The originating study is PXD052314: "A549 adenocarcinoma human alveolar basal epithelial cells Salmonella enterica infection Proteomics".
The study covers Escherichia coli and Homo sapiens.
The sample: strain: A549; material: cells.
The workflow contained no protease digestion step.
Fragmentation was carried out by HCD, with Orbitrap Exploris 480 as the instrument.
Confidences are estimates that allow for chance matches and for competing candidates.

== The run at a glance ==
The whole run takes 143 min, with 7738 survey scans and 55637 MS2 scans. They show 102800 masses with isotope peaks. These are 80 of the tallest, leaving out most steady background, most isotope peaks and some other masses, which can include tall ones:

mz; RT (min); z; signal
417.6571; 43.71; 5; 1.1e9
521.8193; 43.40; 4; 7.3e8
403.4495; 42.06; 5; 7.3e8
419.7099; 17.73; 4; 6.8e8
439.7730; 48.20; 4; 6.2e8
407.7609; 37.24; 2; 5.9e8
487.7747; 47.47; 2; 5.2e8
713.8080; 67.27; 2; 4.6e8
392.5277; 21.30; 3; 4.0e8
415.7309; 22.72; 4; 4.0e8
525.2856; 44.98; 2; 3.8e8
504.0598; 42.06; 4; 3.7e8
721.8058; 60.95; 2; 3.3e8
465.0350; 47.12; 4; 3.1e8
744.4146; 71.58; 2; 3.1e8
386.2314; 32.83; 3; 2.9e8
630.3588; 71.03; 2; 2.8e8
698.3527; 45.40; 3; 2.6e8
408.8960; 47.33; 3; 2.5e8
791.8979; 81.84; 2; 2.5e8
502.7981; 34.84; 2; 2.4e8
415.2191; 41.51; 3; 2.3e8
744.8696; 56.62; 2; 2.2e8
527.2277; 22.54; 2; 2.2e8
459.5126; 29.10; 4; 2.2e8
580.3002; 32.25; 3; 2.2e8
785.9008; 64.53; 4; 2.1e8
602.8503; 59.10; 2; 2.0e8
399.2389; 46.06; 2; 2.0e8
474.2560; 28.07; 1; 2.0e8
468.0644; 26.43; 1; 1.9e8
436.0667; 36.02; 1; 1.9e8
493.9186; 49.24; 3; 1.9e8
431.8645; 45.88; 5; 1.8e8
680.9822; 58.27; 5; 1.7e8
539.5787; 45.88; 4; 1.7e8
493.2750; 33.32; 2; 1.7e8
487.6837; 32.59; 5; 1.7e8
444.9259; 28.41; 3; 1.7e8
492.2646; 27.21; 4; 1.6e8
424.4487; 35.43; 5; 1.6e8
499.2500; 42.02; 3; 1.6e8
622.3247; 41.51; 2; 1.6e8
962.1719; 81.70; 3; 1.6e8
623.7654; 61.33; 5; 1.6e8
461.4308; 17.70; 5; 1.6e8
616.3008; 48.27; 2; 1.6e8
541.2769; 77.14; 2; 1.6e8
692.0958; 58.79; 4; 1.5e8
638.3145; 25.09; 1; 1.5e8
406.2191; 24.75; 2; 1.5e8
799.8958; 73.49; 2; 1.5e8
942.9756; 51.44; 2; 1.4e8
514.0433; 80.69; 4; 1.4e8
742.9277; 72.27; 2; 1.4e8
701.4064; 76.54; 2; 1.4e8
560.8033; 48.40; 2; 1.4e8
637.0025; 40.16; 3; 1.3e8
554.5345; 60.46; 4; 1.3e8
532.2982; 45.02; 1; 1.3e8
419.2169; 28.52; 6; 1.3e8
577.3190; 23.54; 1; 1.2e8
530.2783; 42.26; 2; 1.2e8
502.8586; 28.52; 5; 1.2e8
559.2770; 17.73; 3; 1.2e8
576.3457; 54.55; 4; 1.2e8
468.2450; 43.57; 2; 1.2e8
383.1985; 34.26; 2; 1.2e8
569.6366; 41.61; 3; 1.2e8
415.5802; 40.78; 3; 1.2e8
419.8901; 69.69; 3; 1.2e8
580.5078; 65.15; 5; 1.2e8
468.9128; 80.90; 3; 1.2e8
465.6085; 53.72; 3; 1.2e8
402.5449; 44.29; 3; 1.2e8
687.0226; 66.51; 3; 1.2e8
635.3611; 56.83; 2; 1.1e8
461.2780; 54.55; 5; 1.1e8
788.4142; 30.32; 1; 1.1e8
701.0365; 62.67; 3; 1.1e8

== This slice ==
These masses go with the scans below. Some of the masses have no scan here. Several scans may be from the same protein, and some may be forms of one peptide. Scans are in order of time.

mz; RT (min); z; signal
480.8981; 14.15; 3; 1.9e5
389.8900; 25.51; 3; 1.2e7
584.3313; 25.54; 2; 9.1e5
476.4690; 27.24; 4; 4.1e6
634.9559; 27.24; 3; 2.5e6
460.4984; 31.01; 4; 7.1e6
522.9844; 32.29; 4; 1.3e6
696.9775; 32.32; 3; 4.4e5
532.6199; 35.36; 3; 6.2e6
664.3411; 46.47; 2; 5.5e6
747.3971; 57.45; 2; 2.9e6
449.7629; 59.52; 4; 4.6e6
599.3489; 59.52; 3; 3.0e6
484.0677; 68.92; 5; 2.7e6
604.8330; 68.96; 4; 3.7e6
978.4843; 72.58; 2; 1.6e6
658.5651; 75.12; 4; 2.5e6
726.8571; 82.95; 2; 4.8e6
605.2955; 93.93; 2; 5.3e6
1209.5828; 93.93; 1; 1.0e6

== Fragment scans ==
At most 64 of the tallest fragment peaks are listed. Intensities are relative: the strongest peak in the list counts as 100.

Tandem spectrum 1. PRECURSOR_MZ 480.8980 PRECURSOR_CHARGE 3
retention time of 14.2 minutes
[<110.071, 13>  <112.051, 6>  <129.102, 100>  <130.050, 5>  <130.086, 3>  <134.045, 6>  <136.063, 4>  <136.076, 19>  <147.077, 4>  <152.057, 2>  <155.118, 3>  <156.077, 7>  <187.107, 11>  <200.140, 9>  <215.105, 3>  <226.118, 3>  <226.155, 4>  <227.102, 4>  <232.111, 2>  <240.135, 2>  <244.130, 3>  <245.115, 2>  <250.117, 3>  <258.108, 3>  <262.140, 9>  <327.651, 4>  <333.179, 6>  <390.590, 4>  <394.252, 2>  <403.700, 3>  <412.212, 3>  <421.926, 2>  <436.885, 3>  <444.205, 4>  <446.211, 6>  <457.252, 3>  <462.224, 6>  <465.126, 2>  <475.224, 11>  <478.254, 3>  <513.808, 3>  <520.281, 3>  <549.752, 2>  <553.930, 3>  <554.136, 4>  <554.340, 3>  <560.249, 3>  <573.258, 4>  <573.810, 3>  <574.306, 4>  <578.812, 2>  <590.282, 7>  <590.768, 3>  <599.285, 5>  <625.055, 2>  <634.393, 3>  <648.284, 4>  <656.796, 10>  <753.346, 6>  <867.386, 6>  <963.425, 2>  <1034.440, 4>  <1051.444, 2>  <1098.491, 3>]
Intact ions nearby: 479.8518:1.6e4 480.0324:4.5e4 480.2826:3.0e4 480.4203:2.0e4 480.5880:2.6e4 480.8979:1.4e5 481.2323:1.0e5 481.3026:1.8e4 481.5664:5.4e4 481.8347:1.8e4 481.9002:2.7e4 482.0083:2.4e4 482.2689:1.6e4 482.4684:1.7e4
Annotated peaks: y1 at 134.045 | y2 at 262.140 | y3 at 333.179 | y4 at 462.224 | y5 at 590.282 | y6 at 753.346 | y7 at 867.386 | y9 at 1098.491 | y9²⁺ at 549.752 | y10²⁺ at 599.285 | y11²⁺ at 656.796 | b2 at 244.130 | b4 at 446.211 | b5 at 574.306 | y2-NH3 at 245.115 | y4-H2O at 444.205 | y5-NH3 at 573.258 | y10-NH3²⁺ at 590.768 | y11-NH3²⁺ at 648.284 | b2-H2O at 226.118 | b2-NH3 at 227.102 | p-NH3³⁺ at 475.224 | Y immonium at 136.076
Candidates:
* KDVCKNYQEAKD - 0.99

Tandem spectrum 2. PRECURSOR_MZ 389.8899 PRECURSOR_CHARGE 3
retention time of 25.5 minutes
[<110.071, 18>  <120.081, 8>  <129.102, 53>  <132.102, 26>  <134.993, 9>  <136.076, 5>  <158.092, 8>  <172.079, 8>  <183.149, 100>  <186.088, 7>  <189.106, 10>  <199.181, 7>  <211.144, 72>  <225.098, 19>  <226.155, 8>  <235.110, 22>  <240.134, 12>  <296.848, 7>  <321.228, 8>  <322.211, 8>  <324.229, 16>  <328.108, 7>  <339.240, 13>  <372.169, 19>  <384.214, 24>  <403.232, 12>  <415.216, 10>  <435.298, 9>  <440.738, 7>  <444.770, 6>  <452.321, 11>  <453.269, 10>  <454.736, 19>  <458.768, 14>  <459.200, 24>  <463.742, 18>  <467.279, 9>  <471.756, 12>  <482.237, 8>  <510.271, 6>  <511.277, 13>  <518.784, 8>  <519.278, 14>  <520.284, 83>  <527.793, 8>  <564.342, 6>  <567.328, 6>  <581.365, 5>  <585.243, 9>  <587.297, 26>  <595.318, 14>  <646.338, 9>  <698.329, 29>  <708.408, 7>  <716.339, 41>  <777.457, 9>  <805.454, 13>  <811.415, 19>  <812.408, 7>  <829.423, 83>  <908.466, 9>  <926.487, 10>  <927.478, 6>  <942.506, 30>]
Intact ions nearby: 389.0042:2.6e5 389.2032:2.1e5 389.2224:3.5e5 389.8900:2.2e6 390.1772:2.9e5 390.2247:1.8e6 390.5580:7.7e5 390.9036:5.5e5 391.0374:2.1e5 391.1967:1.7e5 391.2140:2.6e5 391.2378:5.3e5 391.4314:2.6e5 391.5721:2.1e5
Annotated peaks: y1 at 132.102 | y2 at 235.110 | y3 at 372.169 | y4 at 459.200 | y5 at 587.297 | y6 at 716.339 | y7 at 829.423 | y7²⁺ at 415.216 | y8 at 942.506 | y8²⁺ at 471.756 | y9²⁺ at 520.284 | b2 at 226.155 | b3 at 339.240 | b4 at 452.321 | b5 at 581.365 | b8²⁺ at 467.279 | b9²⁺ at 518.784 | y6-H2O at 698.329 | y7-H2O at 811.415 | y9-H2O²⁺ at 511.277 | b3-H2O at 321.228 | b3-NH3 at 322.211 | b4-NH3 at 435.298 | b5-NH3 at 564.342 | b8-NH3²⁺ at 458.768 | b9-NH3²⁺ at 510.271 | p-NH3³⁺ at 384.214 | internal-PL-CO at 183.149 | internal-PL at 211.144 | internal-SH at 225.098 | internal-PLL at 324.229 | internal-SHC at 328.108 | internal-PLLE at 453.269 | internal-EKSH at 482.237 | H immonium at 110.071
Candidates:
* KPLLEKSHCI - 0.99

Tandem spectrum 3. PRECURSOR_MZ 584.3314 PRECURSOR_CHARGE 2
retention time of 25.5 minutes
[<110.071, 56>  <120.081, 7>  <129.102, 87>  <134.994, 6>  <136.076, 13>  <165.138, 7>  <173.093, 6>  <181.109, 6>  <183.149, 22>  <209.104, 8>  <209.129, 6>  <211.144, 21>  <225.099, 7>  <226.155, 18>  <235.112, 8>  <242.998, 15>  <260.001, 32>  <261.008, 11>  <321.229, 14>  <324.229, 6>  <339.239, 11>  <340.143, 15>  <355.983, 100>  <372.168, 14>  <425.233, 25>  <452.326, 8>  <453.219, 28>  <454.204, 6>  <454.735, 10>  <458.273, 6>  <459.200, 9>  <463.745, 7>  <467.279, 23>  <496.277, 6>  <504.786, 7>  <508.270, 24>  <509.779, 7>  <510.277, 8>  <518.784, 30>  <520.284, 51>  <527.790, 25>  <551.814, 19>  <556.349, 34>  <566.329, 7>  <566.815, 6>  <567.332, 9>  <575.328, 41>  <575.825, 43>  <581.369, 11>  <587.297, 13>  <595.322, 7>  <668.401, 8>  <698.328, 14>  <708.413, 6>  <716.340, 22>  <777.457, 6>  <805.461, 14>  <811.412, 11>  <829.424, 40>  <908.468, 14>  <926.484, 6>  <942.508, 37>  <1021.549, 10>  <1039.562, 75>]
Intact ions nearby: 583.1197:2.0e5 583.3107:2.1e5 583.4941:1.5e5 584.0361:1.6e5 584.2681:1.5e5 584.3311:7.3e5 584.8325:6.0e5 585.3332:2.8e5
The same neutral mass as scan 2, in a different charge state and at about the same time. The peaks in common include scan 2's y2, y3, y4, y5, y6, y7, y8 and y9²⁺.
Annotated peaks: y2 at 235.112 | y3 at 372.168 | y4 at 459.200 | y5 at 587.297 | y6 at 716.340 | y7 at 829.424 | y8 at 942.508 | y9 at 1039.562 | y9²⁺ at 520.284 | b2 at 226.155 | b3 at 339.239 | b4 at 452.326 | b5 at 581.369 | b8²⁺ at 467.279 | b9²⁺ at 518.784 | y6-H2O at 698.328 | y7-H2O at 811.412 | y9-H2O at 1021.549 | b2-NH3 at 209.129 | b3-H2O at 321.229 | b8-H2O²⁺ at 458.273 | b9-H2O²⁺ at 509.779 | b9-NH3²⁺ at 510.277 | p-H2O²⁺ at 575.328 | internal-PL-CO at 183.149 | internal-PL at 211.144 | internal-SH at 225.099 | internal-PLL at 324.229 | internal-PLLEKS at 668.401 | H immonium at 110.071 | p-H2O²⁺+i at 575.825
Candidates:
* KPLLEKSHCI - 0.99

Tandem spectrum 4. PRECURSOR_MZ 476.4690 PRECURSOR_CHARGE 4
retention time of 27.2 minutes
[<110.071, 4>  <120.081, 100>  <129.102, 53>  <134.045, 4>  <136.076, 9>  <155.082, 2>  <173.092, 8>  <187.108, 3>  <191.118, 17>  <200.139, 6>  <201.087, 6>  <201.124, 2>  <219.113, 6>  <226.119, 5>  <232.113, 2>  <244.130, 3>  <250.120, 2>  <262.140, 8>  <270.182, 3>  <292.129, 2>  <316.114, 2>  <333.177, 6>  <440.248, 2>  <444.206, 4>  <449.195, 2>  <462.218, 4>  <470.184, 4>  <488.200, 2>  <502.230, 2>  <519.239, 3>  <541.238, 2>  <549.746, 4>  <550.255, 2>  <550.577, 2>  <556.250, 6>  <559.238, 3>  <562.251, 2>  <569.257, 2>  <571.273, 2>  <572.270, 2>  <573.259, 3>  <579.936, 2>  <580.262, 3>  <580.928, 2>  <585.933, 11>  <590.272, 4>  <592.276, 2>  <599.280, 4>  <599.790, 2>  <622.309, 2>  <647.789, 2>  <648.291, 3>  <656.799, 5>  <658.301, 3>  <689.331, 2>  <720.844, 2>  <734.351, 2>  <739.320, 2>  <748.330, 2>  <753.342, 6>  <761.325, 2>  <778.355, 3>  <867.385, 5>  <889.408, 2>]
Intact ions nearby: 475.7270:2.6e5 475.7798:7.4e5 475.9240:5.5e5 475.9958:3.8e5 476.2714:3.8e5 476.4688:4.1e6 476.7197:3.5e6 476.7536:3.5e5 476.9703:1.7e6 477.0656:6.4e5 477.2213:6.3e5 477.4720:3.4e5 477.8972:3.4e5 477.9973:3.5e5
Against scan 1, this peptide measures about 462.17 Da heavier. Shared peaks include that scan's y3, y4, y5, y6, y7, y9²⁺, y10²⁺ and y11²⁺.
Annotated peaks: y1 at 134.045 | y2 at 262.140 | y3 at 333.177 | y4 at 462.218 | y5 at 590.272 | y6 at 753.342 | y7 at 867.385 | y9²⁺ at 549.746 | y10²⁺ at 599.280 | y11²⁺ at 656.799 | y12²⁺ at 720.844 | y13²⁺ at 778.355 | y13³⁺ at 519.239 | y14³⁺ at 562.251 | y15³⁺ at 585.933 | b2 at 219.113 | y2-H2O at 244.130 | y4-H2O at 444.206 | y5-H2O at 572.270 | y9-NH3²⁺ at 541.238 | y11-H2O²⁺ at 647.789 | b5-H2O at 573.259 | b11-H2O²⁺ at 648.291 | a2 at 191.118 | internal-AE-CO at 173.092 | internal-AK at 200.139 | internal-AE at 201.087 | internal-CK at 232.113 | internal-YQ at 292.129 | internal-AED at 316.114 | internal-EDKD at 488.200 | F immonium at 120.081 | Y immonium at 136.076
Candidates:
* FAEDKDVCKNYQEAKD - 0.99

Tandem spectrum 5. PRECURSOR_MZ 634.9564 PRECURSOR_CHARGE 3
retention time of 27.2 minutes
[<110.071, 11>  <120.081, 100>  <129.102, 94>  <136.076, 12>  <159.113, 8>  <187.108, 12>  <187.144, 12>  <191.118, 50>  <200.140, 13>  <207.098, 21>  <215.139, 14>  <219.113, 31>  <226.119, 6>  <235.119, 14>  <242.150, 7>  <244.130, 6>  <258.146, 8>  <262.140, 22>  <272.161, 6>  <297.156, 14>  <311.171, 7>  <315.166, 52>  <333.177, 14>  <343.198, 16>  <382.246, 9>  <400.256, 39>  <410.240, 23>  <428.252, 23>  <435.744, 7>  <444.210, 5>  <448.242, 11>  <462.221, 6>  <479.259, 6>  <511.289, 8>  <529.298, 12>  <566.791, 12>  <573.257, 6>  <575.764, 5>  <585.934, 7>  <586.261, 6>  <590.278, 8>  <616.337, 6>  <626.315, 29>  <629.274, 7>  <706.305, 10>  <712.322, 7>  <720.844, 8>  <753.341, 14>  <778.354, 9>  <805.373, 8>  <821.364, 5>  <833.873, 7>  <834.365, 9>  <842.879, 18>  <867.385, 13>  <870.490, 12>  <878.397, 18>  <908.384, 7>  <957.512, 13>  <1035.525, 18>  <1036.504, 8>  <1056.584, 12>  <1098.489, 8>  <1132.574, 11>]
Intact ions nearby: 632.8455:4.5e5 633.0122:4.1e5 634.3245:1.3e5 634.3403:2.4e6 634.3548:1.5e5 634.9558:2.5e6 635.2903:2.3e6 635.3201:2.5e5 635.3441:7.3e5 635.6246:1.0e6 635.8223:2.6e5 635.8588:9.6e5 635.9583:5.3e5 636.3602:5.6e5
Same neutral mass as scan 4, at another charge and at about the same time. Recurring here: scan 4's y3, y4, y5, y6, y7, y12²⁺, y13²⁺ and y15³⁺.
Annotated peaks: y2 at 262.140 | y3 at 333.177 | y4 at 462.221 | y5 at 590.278 | y6 at 753.341 | y7 at 867.385 | y9 at 1098.489 | y12²⁺ at 720.844 | y13²⁺ at 778.354 | y14²⁺ at 842.879 | y15²⁺ at 878.397 | y15³⁺ at 585.934 | b2 at 219.113 | b6 at 706.305 | b7 at 805.373 | b8 at 908.384 | b10²⁺ at 575.764 | b14²⁺ at 821.364 | y2-H2O at 244.130 | y3-H2O at 315.166 | y4-H2O at 444.210 | y14-H2O²⁺ at 833.873 | y14-NH3²⁺ at 834.365 | b12-H2O²⁺ at 712.322 | a2 at 191.118 | internal-AK at 200.140 | internal-KDV at 343.198 | F immonium at 120.081 | Y immonium at 136.076
Candidates:
* FAEDKDVCKNYQEAKD - 0.99

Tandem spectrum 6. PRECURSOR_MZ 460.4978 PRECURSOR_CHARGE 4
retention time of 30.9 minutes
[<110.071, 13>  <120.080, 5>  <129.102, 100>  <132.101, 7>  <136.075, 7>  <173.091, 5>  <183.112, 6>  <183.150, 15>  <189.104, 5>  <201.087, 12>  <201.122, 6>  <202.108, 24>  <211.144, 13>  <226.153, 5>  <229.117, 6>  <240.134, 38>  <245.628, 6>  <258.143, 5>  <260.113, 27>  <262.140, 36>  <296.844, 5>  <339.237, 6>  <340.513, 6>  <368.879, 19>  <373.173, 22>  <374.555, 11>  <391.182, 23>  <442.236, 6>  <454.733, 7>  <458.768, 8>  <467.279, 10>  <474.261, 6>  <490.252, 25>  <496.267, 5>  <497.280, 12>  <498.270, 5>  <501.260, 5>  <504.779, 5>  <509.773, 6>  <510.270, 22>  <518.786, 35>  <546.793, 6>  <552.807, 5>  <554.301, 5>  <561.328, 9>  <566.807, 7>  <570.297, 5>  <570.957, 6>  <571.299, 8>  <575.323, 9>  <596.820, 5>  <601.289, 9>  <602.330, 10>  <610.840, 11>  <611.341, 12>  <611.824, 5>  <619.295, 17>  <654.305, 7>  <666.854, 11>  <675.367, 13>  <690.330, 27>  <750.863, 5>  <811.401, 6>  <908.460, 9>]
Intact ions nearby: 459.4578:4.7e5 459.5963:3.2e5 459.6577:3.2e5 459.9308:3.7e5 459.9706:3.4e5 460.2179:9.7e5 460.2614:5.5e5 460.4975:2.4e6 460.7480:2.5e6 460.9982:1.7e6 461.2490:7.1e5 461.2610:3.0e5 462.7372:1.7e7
Relative to scan 3, the neutral mass is about 671.31 Da heavier. The peaks in common include that scan's b2, b3, b8²⁺ and b9²⁺.
Annotated peaks: y2 at 262.140 | y3 at 391.182 | y4 at 490.252 | y4²⁺ at 245.628 | y5 at 619.295 | y6 at 690.330 | y13²⁺ at 750.863 | y15³⁺ at 570.957 | b2 at 226.153 | b3 at 339.237 | b8²⁺ at 467.279 | b9²⁺ at 518.786 | b10²⁺ at 575.323 | b11²⁺ at 610.840 | b12²⁺ at 675.367 | y3-H2O at 373.173 | y5-H2O at 601.289 | b8-NH3²⁺ at 458.768 | b9-H2O²⁺ at 509.773 | b9-NH3²⁺ at 510.270 | b10-NH3²⁺ at 566.807 | b11-NH3²⁺ at 602.330 | b12-NH3²⁺ at 666.854 | internal-AE-CO at 173.091 | internal-PL-CO at 183.150 | internal-AE at 201.087 | internal-EV-CO at 201.122 | internal-PL at 211.144 | internal-EV at 229.117 | internal-EK-H2O at 240.134 | internal-EK at 258.143 | H immonium at 110.071 | b11²⁺+i at 611.341
Candidates:
* KPLLEKSHCIAEVEKD - 0.99

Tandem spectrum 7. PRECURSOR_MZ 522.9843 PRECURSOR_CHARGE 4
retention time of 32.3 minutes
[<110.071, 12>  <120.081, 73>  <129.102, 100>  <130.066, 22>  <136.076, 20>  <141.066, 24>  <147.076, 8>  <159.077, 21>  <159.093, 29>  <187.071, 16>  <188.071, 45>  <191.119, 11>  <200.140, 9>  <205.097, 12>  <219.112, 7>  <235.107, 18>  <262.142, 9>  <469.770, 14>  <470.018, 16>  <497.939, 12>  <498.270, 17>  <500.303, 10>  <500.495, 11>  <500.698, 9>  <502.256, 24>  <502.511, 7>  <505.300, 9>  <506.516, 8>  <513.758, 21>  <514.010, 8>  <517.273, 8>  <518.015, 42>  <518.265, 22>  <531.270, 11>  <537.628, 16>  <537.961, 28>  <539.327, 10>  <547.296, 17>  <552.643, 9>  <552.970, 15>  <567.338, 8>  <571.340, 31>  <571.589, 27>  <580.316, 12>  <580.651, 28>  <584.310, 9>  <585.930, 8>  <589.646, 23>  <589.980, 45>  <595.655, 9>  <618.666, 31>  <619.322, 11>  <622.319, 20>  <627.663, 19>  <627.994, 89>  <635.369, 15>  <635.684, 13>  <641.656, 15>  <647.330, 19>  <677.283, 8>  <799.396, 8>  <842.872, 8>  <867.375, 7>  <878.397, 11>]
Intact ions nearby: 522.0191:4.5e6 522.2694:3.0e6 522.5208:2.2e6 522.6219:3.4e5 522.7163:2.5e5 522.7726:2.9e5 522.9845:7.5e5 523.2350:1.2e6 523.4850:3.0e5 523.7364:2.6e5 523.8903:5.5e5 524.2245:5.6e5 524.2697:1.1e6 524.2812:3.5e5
Against scan 5, the neutral mass is about 186.06 Da heavier. Shared peaks include that scan's y2, y7, y14²⁺, y15²⁺ and y15³⁺.
Annotated peaks: y2 at 262.142 | y7 at 867.375 | y14²⁺ at 842.872 | y15²⁺ at 878.397 | y15³⁺ at 585.930 | b2 at 187.071 | a2 at 159.077 | F immonium at 120.081 | Y immonium at 136.076
Candidates:
* ADFAEDKDVCKNYQEAKD - 0.90

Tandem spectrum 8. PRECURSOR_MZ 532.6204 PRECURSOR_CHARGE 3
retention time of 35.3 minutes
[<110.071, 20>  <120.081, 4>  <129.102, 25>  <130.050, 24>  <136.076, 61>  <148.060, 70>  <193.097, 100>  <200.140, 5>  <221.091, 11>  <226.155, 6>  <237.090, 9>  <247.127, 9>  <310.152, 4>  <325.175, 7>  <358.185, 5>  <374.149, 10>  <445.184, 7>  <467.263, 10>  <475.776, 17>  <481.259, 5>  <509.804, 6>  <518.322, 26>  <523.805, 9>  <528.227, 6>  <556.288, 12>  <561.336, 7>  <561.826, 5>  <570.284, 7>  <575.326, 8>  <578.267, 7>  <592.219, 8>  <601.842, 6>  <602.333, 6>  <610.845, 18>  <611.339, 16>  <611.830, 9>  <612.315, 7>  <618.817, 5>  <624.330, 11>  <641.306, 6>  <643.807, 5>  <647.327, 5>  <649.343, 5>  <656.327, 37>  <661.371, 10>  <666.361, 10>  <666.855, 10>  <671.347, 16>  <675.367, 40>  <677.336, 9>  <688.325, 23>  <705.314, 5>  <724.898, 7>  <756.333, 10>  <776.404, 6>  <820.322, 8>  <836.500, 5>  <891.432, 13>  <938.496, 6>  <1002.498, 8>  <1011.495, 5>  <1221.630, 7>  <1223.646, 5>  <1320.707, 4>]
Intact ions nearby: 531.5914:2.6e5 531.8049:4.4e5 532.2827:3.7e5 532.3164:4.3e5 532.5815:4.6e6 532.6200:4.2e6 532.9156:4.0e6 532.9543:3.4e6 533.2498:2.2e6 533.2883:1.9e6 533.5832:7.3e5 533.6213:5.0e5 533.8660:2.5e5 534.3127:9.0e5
Compared with scan 6, the neutral mass is about 243.12 Da lighter. Shared peaks include scan 6's b2, b10²⁺, b11²⁺ and b12²⁺. Shifted by that mass: scan 6's y3 to 148.060 (y1 here), y4 to 247.127 (y2 here).
Annotated peaks: y1 at 148.060 | y2 at 247.127 | b2 at 226.155 | b10²⁺ at 575.326 | b11²⁺ at 610.845 | b12²⁺ at 675.367 | b13²⁺ at 724.898 | y1-H2O at 130.050 | y12-NH3²⁺ at 677.336 | b11-H2O²⁺ at 601.842 | b11-NH3²⁺ at 602.333 | b12-H2O²⁺ at 666.361 | b12-NH3²⁺ at 666.855 | H immonium at 110.071
Candidates:
* KPLLEKSHCIAEVE - 0.90

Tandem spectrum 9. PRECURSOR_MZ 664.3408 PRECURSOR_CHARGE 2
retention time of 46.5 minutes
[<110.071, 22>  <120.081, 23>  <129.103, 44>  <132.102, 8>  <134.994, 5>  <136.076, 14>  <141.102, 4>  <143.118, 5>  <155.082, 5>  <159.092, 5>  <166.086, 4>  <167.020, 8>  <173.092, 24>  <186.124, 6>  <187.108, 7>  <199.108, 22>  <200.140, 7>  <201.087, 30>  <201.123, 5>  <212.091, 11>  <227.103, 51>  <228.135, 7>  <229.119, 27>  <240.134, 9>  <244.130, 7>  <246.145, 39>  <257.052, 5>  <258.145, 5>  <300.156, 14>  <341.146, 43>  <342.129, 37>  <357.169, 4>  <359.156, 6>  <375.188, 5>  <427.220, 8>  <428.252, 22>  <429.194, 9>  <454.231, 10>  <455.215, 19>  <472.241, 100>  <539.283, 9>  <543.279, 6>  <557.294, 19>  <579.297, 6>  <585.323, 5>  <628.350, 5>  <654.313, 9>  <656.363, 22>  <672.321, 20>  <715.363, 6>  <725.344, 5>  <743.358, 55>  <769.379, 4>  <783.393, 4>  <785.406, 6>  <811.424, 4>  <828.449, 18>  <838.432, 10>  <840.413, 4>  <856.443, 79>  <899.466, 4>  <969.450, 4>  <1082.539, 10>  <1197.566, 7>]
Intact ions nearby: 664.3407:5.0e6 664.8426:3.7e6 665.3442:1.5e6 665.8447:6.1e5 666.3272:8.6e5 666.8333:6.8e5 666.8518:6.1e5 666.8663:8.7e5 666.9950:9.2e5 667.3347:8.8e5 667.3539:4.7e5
Annotated peaks: y1 at 132.102 | y2 at 246.145 | y3 at 375.188 | y4 at 472.241 | y5 at 585.323 | y6 at 656.363 | b2 at 201.087 | b3 at 300.156 | b4 at 429.194 | b5 at 557.294 | b6 at 672.321 | b7 at 743.358 | b8 at 856.443 | b10 at 1082.539 | y2-H2O at 228.135 | y2-NH3 at 229.119 | y4-H2O at 454.231 | y4-NH3 at 455.215 | b5-H2O at 539.283 | b6-H2O at 654.313 | b7-H2O at 725.344 | b8-H2O at 838.432 | a2 at 173.092 | a7 at 715.363 | a8 at 828.449 | internal-PE-CO at 199.108 | internal-PE at 227.103 | internal-EK-H2O at 240.134 | internal-KD at 244.130 | internal-EK at 258.145 | internal-PEN at 341.146 | internal-KDAI at 428.252
Candidates:
* AEVEKDAIPENL - 0.99

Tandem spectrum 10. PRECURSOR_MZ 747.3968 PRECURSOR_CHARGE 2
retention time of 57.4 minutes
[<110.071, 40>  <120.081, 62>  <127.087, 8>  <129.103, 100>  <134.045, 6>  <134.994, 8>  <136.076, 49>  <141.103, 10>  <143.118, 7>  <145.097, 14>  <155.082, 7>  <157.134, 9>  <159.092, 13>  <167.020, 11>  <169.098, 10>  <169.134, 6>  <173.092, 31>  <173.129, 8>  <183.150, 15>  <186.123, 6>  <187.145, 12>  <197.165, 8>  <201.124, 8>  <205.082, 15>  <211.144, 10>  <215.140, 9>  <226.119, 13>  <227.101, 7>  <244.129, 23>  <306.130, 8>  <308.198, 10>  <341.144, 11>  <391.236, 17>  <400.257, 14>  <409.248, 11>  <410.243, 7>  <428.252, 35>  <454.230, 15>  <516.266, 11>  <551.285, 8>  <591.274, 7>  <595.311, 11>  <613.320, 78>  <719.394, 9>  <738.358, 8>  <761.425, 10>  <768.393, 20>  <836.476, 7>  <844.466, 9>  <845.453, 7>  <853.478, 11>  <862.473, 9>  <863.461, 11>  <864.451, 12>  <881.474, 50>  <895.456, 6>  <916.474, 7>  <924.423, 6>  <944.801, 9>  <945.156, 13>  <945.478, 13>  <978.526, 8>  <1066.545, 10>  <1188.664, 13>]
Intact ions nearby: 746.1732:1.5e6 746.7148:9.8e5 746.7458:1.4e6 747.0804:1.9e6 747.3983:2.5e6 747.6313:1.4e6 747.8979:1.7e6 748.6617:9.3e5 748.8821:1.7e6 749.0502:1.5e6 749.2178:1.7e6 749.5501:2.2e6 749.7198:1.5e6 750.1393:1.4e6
Annotated peaks: y1 at 134.045 | y2 at 205.082 | y3 at 306.130 | y5 at 516.266 | y6 at 613.320 | y10 at 1066.545 | b2 at 244.129 | b4 at 428.252 | b7 at 768.393 | b8 at 881.474 | b9 at 978.526 | b11 at 1188.664 | y6-H2O at 595.311 | b2-H2O at 226.119 | b2-NH3 at 227.101 | b4-H2O at 410.243 | b8-H2O at 863.461 | b8-NH3 at 864.451 | a4 at 400.257 | a8 at 853.478 | internal-LPP at 308.198 | internal-PEN at 341.144 | internal-PPLT at 409.248 | internal-IPEN at 454.230 | internal-PENLP at 551.285
Candidates:
* KDAIPENLPPLTAD - 0.99

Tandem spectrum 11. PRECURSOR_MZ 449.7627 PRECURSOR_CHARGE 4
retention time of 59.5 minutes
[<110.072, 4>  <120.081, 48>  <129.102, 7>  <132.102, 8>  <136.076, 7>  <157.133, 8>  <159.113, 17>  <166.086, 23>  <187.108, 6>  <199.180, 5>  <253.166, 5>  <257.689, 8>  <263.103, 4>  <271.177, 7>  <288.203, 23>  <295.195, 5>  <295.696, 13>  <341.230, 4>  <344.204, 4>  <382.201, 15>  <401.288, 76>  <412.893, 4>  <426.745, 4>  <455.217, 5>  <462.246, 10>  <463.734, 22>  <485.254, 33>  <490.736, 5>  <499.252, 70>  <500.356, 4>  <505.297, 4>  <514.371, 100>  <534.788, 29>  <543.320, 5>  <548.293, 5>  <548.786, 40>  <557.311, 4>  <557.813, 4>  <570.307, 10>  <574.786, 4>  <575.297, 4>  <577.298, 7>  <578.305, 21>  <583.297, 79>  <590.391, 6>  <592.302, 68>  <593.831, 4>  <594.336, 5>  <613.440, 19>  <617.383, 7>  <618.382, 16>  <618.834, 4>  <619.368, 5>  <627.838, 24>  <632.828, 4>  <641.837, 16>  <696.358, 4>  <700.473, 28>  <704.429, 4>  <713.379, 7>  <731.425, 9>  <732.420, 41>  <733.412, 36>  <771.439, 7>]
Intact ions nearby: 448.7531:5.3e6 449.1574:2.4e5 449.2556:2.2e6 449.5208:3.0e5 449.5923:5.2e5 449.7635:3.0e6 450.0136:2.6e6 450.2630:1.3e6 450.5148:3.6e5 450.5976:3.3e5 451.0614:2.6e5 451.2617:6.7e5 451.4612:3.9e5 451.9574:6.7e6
Annotated peaks: y1 at 132.102 | y2 at 288.203 | y3 at 401.288 | y4 at 514.371 | y4²⁺ at 257.689 | y5 at 613.440 | y6 at 700.473 | b6²⁺ at 382.201 | b7²⁺ at 463.734 | b8²⁺ at 499.252 | b9²⁺ at 548.786 | b10²⁺ at 592.302 | b11²⁺ at 641.837 | y2-NH3 at 271.177 | b7-NH3²⁺ at 455.217 | b8-NH3²⁺ at 490.736 | b10-H2O²⁺ at 583.297 | b11-H2O²⁺ at 632.828 | internal-VS-CO at 159.113 | internal-VS at 187.108 | H immonium at 110.072 | Y immonium at 136.076
Candidates:
* SRRHPEYAVSVLLRL - 0.99

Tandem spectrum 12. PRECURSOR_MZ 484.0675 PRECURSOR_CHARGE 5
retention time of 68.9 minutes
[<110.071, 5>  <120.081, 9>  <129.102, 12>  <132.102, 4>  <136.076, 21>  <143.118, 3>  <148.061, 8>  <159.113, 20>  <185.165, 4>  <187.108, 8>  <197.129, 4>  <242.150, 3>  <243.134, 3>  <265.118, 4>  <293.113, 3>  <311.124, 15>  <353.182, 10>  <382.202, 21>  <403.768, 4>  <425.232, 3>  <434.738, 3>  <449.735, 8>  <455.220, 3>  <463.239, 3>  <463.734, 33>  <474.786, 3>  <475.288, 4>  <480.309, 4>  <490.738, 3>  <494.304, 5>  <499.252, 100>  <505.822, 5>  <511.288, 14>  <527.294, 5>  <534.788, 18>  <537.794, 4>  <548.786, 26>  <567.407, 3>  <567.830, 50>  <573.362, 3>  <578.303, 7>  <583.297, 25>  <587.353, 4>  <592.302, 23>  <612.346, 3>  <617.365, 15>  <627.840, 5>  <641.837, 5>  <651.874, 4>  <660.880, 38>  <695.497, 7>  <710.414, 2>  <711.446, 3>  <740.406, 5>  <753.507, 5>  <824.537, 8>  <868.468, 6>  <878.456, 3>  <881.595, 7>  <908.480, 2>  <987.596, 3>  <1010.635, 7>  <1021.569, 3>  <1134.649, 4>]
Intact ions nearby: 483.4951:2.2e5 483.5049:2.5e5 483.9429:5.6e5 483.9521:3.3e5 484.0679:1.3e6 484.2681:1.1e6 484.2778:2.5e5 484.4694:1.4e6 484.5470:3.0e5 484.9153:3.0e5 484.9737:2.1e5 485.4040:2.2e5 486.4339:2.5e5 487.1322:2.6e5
Against scan 11, this peptide measures about 620.28 Da heavier. Recurring here: scan 11's b6²⁺, b7²⁺, b8²⁺, b9²⁺, b10²⁺ and b11²⁺. Shifted by that mass, divided by the ion's charge: that scan's y2 to 908.480 (y7 here), y3 to 1021.569 (y8 here), y4 to 1134.649 (y9 here), y4²⁺ to 567.830 (y9²⁺ here).
Annotated peaks: y1 at 148.061 | y2 at 311.124 | y7 at 908.480 | y8 at 1021.569 | y8²⁺ at 511.288 | y9 at 1134.649 | y9²⁺ at 567.830 | y10²⁺ at 617.365 | y11²⁺ at 660.880 | y12²⁺ at 710.414 | b6²⁺ at 382.202 | b7²⁺ at 463.734 | b8²⁺ at 499.252 | b9²⁺ at 548.786 | b10²⁺ at 592.302 | b11²⁺ at 641.837 | y2-H2O at 293.113 | y11-H2O²⁺ at 651.874 | b7-NH3²⁺ at 455.220 | b8-NH3²⁺ at 490.738 | b10-H2O²⁺ at 583.297 | internal-VS-CO at 159.113 | internal-VS at 187.108 | H immonium at 110.071 | Y immonium at 136.076
Candidates:
* SRRHPEYAVSVLLRLAKEYE - 0.99

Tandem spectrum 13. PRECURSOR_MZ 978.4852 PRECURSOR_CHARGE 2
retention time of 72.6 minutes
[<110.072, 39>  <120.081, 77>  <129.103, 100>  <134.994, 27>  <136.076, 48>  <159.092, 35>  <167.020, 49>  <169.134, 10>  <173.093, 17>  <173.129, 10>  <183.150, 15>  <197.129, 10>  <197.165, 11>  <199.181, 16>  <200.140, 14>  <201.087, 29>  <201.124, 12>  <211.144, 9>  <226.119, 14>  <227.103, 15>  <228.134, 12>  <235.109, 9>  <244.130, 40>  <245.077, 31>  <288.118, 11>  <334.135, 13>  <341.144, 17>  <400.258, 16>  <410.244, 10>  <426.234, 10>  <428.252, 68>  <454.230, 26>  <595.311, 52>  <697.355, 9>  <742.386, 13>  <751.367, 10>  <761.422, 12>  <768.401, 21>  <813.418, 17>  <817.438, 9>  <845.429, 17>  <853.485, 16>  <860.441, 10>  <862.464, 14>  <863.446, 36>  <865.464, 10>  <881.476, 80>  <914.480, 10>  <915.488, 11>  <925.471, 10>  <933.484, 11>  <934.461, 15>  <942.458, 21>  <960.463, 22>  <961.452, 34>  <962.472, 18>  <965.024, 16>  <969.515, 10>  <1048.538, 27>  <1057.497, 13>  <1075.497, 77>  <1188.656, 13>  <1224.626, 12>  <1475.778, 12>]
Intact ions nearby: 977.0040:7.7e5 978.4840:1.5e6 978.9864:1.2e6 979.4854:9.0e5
Compared with scan 10, the neutral mass is about 462.18 Da heavier. The peaks in common include scan 10's b2, b4, b8 and b11. Moved by the same mass: that scan's y6 to 1075.497 (y10 here).
Annotated peaks: y10 at 1075.497 | b2 at 244.130 | b4 at 428.252 | b8 at 881.476 | b11 at 1188.656 | b14 at 1475.778 | y2-H2O at 245.077 | y10-H2O at 1057.497 | b2-H2O at 226.119 | b2-NH3 at 227.103 | b4-H2O at 410.244 | b7-NH3 at 751.367 | a4 at 400.258 | a8 at 853.485 | internal-TAD at 288.118 | internal-PEN at 341.144 | internal-IPEN at 454.230 | internal-PPLTAD at 595.311 | F immonium at 120.081
Candidates:
* KDAIPENLPPLTADFAED - 0.90

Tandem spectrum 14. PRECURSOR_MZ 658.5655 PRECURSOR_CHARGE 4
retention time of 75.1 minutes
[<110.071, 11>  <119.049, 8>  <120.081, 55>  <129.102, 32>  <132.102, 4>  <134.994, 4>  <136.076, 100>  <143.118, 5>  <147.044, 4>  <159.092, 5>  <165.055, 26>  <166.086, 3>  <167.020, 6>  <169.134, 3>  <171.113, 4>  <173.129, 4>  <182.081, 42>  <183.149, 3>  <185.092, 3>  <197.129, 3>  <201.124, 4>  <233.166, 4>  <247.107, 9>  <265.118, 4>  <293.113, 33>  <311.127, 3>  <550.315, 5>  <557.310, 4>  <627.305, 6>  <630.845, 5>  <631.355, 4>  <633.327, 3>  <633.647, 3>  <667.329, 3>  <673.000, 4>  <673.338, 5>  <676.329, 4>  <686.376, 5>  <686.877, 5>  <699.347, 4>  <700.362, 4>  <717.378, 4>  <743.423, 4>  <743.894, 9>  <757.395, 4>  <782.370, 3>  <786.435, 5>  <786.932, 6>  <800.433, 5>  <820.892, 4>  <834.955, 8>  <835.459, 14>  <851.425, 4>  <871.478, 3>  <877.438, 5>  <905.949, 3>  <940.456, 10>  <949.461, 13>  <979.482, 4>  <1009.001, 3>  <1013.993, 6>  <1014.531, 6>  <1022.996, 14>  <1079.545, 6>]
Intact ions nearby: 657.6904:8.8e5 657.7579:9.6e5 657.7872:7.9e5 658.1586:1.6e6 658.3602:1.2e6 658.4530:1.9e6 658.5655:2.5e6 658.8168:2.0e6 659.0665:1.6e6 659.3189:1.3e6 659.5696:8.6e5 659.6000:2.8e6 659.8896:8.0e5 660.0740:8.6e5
Annotated peaks: y1 at 182.081 | y2 at 311.127 | b7 at 851.425 | b8 at 979.482 | b14²⁺ at 820.892 | b15²⁺ at 877.438 | b16²⁺ at 905.949 | b17²⁺ at 949.461 | b18²⁺ at 1022.996 | b19²⁺ at 1079.545 | y2-H2O at 293.113 | b17-H2O²⁺ at 940.456 | b18-H2O²⁺ at 1013.993 | internal-LG-CO at 143.118 | internal-LG at 171.113 | F immonium at 120.081 | Y immonium at 136.076
Candidates:
* KDVCKNYQEAKDAFLGSFLYEY - 0.90

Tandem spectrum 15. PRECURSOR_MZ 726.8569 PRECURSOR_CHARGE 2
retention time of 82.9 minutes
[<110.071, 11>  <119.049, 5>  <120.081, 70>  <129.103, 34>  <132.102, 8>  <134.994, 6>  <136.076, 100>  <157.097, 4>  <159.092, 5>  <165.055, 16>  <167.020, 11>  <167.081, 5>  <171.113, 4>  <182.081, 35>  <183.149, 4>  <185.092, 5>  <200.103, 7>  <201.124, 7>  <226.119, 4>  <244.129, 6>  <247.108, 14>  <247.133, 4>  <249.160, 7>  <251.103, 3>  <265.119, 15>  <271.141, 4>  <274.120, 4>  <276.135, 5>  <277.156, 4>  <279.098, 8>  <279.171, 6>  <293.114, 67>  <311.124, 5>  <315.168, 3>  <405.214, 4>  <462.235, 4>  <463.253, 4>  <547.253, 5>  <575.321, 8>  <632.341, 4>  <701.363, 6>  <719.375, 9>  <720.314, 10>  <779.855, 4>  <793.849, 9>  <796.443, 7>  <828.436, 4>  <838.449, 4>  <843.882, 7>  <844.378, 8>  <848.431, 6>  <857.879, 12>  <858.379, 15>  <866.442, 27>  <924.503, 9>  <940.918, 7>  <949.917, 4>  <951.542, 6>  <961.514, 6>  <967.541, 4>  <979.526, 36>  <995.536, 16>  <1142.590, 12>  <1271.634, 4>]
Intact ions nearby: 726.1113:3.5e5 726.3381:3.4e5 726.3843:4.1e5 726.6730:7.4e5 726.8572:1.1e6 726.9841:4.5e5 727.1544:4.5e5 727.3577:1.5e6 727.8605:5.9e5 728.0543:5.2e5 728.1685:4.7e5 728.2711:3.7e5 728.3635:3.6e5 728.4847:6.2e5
Annotated peaks: y1 at 182.081 | y2 at 311.124 | b2 at 244.129 | b3 at 315.168 | b4 at 462.235 | b5 at 575.321 | b6 at 632.341 | b7 at 719.375 | b8 at 866.442 | b9 at 979.526 | b10 at 1142.590 | b11 at 1271.634 | y2-H2O at 293.114 | b2-H2O at 226.119 | b7-H2O at 701.363 | b8-H2O at 848.431 | b9-H2O at 961.514 | a8 at 838.449 | internal-LG at 171.113 | internal-LY-CO at 249.160 | internal-LY at 277.156 | internal-FLGS at 405.214 | F immonium at 120.081 | Y immonium at 136.076
Candidates:
* KDAFLGSFLYEY - 0.99

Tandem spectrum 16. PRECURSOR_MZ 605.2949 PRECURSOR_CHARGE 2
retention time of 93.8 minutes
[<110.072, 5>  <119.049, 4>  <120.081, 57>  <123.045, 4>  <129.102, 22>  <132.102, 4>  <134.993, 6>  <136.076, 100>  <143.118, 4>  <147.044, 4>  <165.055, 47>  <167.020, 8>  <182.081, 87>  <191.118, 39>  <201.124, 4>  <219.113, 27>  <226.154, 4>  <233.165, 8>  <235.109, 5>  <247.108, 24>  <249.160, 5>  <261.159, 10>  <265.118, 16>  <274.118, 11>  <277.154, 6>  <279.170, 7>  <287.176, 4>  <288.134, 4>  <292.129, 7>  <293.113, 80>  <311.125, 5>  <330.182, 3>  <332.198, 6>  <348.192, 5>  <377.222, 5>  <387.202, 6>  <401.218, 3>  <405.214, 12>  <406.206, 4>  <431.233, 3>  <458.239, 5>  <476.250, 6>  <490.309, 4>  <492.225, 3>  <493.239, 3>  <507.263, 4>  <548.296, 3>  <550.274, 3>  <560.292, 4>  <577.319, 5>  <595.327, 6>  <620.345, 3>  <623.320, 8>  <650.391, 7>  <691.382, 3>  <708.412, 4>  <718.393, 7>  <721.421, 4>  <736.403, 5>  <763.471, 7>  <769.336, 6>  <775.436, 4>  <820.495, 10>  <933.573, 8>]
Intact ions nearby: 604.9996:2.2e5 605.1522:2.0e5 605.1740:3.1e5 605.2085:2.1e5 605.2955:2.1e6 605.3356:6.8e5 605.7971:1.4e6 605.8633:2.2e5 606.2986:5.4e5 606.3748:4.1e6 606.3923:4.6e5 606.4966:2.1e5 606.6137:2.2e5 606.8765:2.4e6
Compared with scan 15, the neutral mass is about 243.12 Da lighter. Recurring here: that scan's y1 and y2. Moved by the same mass: scan 15's b4 to 219.113 (b2 here), b5 to 332.198 (b3 here), b7 to 476.250 (b5 here), b8 to 623.320 (b6 here), b9 to 736.403 (b7 here).
Annotated peaks: y1 at 182.081 | y2 at 311.125 | b2 at 219.113 | b3 at 332.198 | b5 at 476.250 | b6 at 623.320 | b7 at 736.403 | y2-H2O at 293.113 | b5-H2O at 458.239 | b7-H2O at 718.393 | a2 at 191.118 | a6 at 595.327 | a7 at 708.412 | internal-FL-CO at 233.165 | internal-SF at 235.109 | internal-LY-CO at 249.160 | internal-FL at 261.159 | internal-GSF-H2O at 274.118 | internal-LY at 277.154 | internal-GSF at 292.129 | internal-SFL-H2O at 330.182 | internal-SFL at 348.192 | internal-FLGS at 405.214 | F immonium at 120.081 | Y immonium at 136.076
Candidates:
* AFLGSFLYEY - 0.99

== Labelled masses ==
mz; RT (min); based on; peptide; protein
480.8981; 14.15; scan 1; KDVCKNYQEAKD; ALB of Bos taurus, a contaminant
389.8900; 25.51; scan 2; KPLLEKSHCI; ALB of Bos taurus, a contaminant
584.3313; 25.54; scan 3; KPLLEKSHCI; ALB of Bos taurus, a contaminant
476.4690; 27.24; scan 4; FAEDKDVCKNYQEAKD; ALB of Bos taurus, a contaminant
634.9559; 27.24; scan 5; FAEDKDVCKNYQEAKD; ALB of Bos taurus, a contaminant
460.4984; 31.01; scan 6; KPLLEKSHCIAEVEKD; ALB of Bos taurus, a contaminant
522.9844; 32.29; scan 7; ADFAEDKDVCKNYQEAKD; ALB of Bos taurus, a contaminant
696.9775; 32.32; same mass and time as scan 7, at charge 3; ADFAEDKDVCKNYQEAKD; ALB of Bos taurus, a contaminant
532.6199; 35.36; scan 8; KPLLEKSHCIAEVE; ALB of Bos taurus, a contaminant
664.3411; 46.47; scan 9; AEVEKDAIPENL; ALB of Bos taurus, a contaminant
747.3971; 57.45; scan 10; KDAIPENLPPLTAD; ALB of Bos taurus, a contaminant
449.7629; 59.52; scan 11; SRRHPEYAVSVLLRL; ALB of Bos taurus, a contaminant
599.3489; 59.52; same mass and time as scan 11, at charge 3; SRRHPEYAVSVLLRL; ALB of Bos taurus, a contaminant
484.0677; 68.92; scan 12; SRRHPEYAVSVLLRLAKEYE; ALB of Bos taurus, a contaminant
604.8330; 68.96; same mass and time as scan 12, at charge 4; SRRHPEYAVSVLLRLAKEYE; ALB of Bos taurus, a contaminant
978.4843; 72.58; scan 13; KDAIPENLPPLTADFAED; ALB of Bos taurus, a contaminant
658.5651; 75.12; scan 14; KDVCKNYQEAKDAFLGSFLYEY; ALB of Bos taurus, a contaminant
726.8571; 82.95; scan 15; KDAFLGSFLYEY; ALB of Bos taurus, a contaminant
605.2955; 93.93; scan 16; AFLGSFLYEY; ALB of Bos taurus, a contaminant
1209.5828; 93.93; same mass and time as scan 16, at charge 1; AFLGSFLYEY; ALB of Bos taurus, a contaminant

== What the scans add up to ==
- Scans 1, 2, 3, 4, 5, 6, 7, 8, 9, 10, 11, 12, 13, 14, 15 and 16: 14 peptides of Albumin (ALB, P02769, Bos taurus), a common contaminant. These scans cover residues 304-377 of its 607 residues.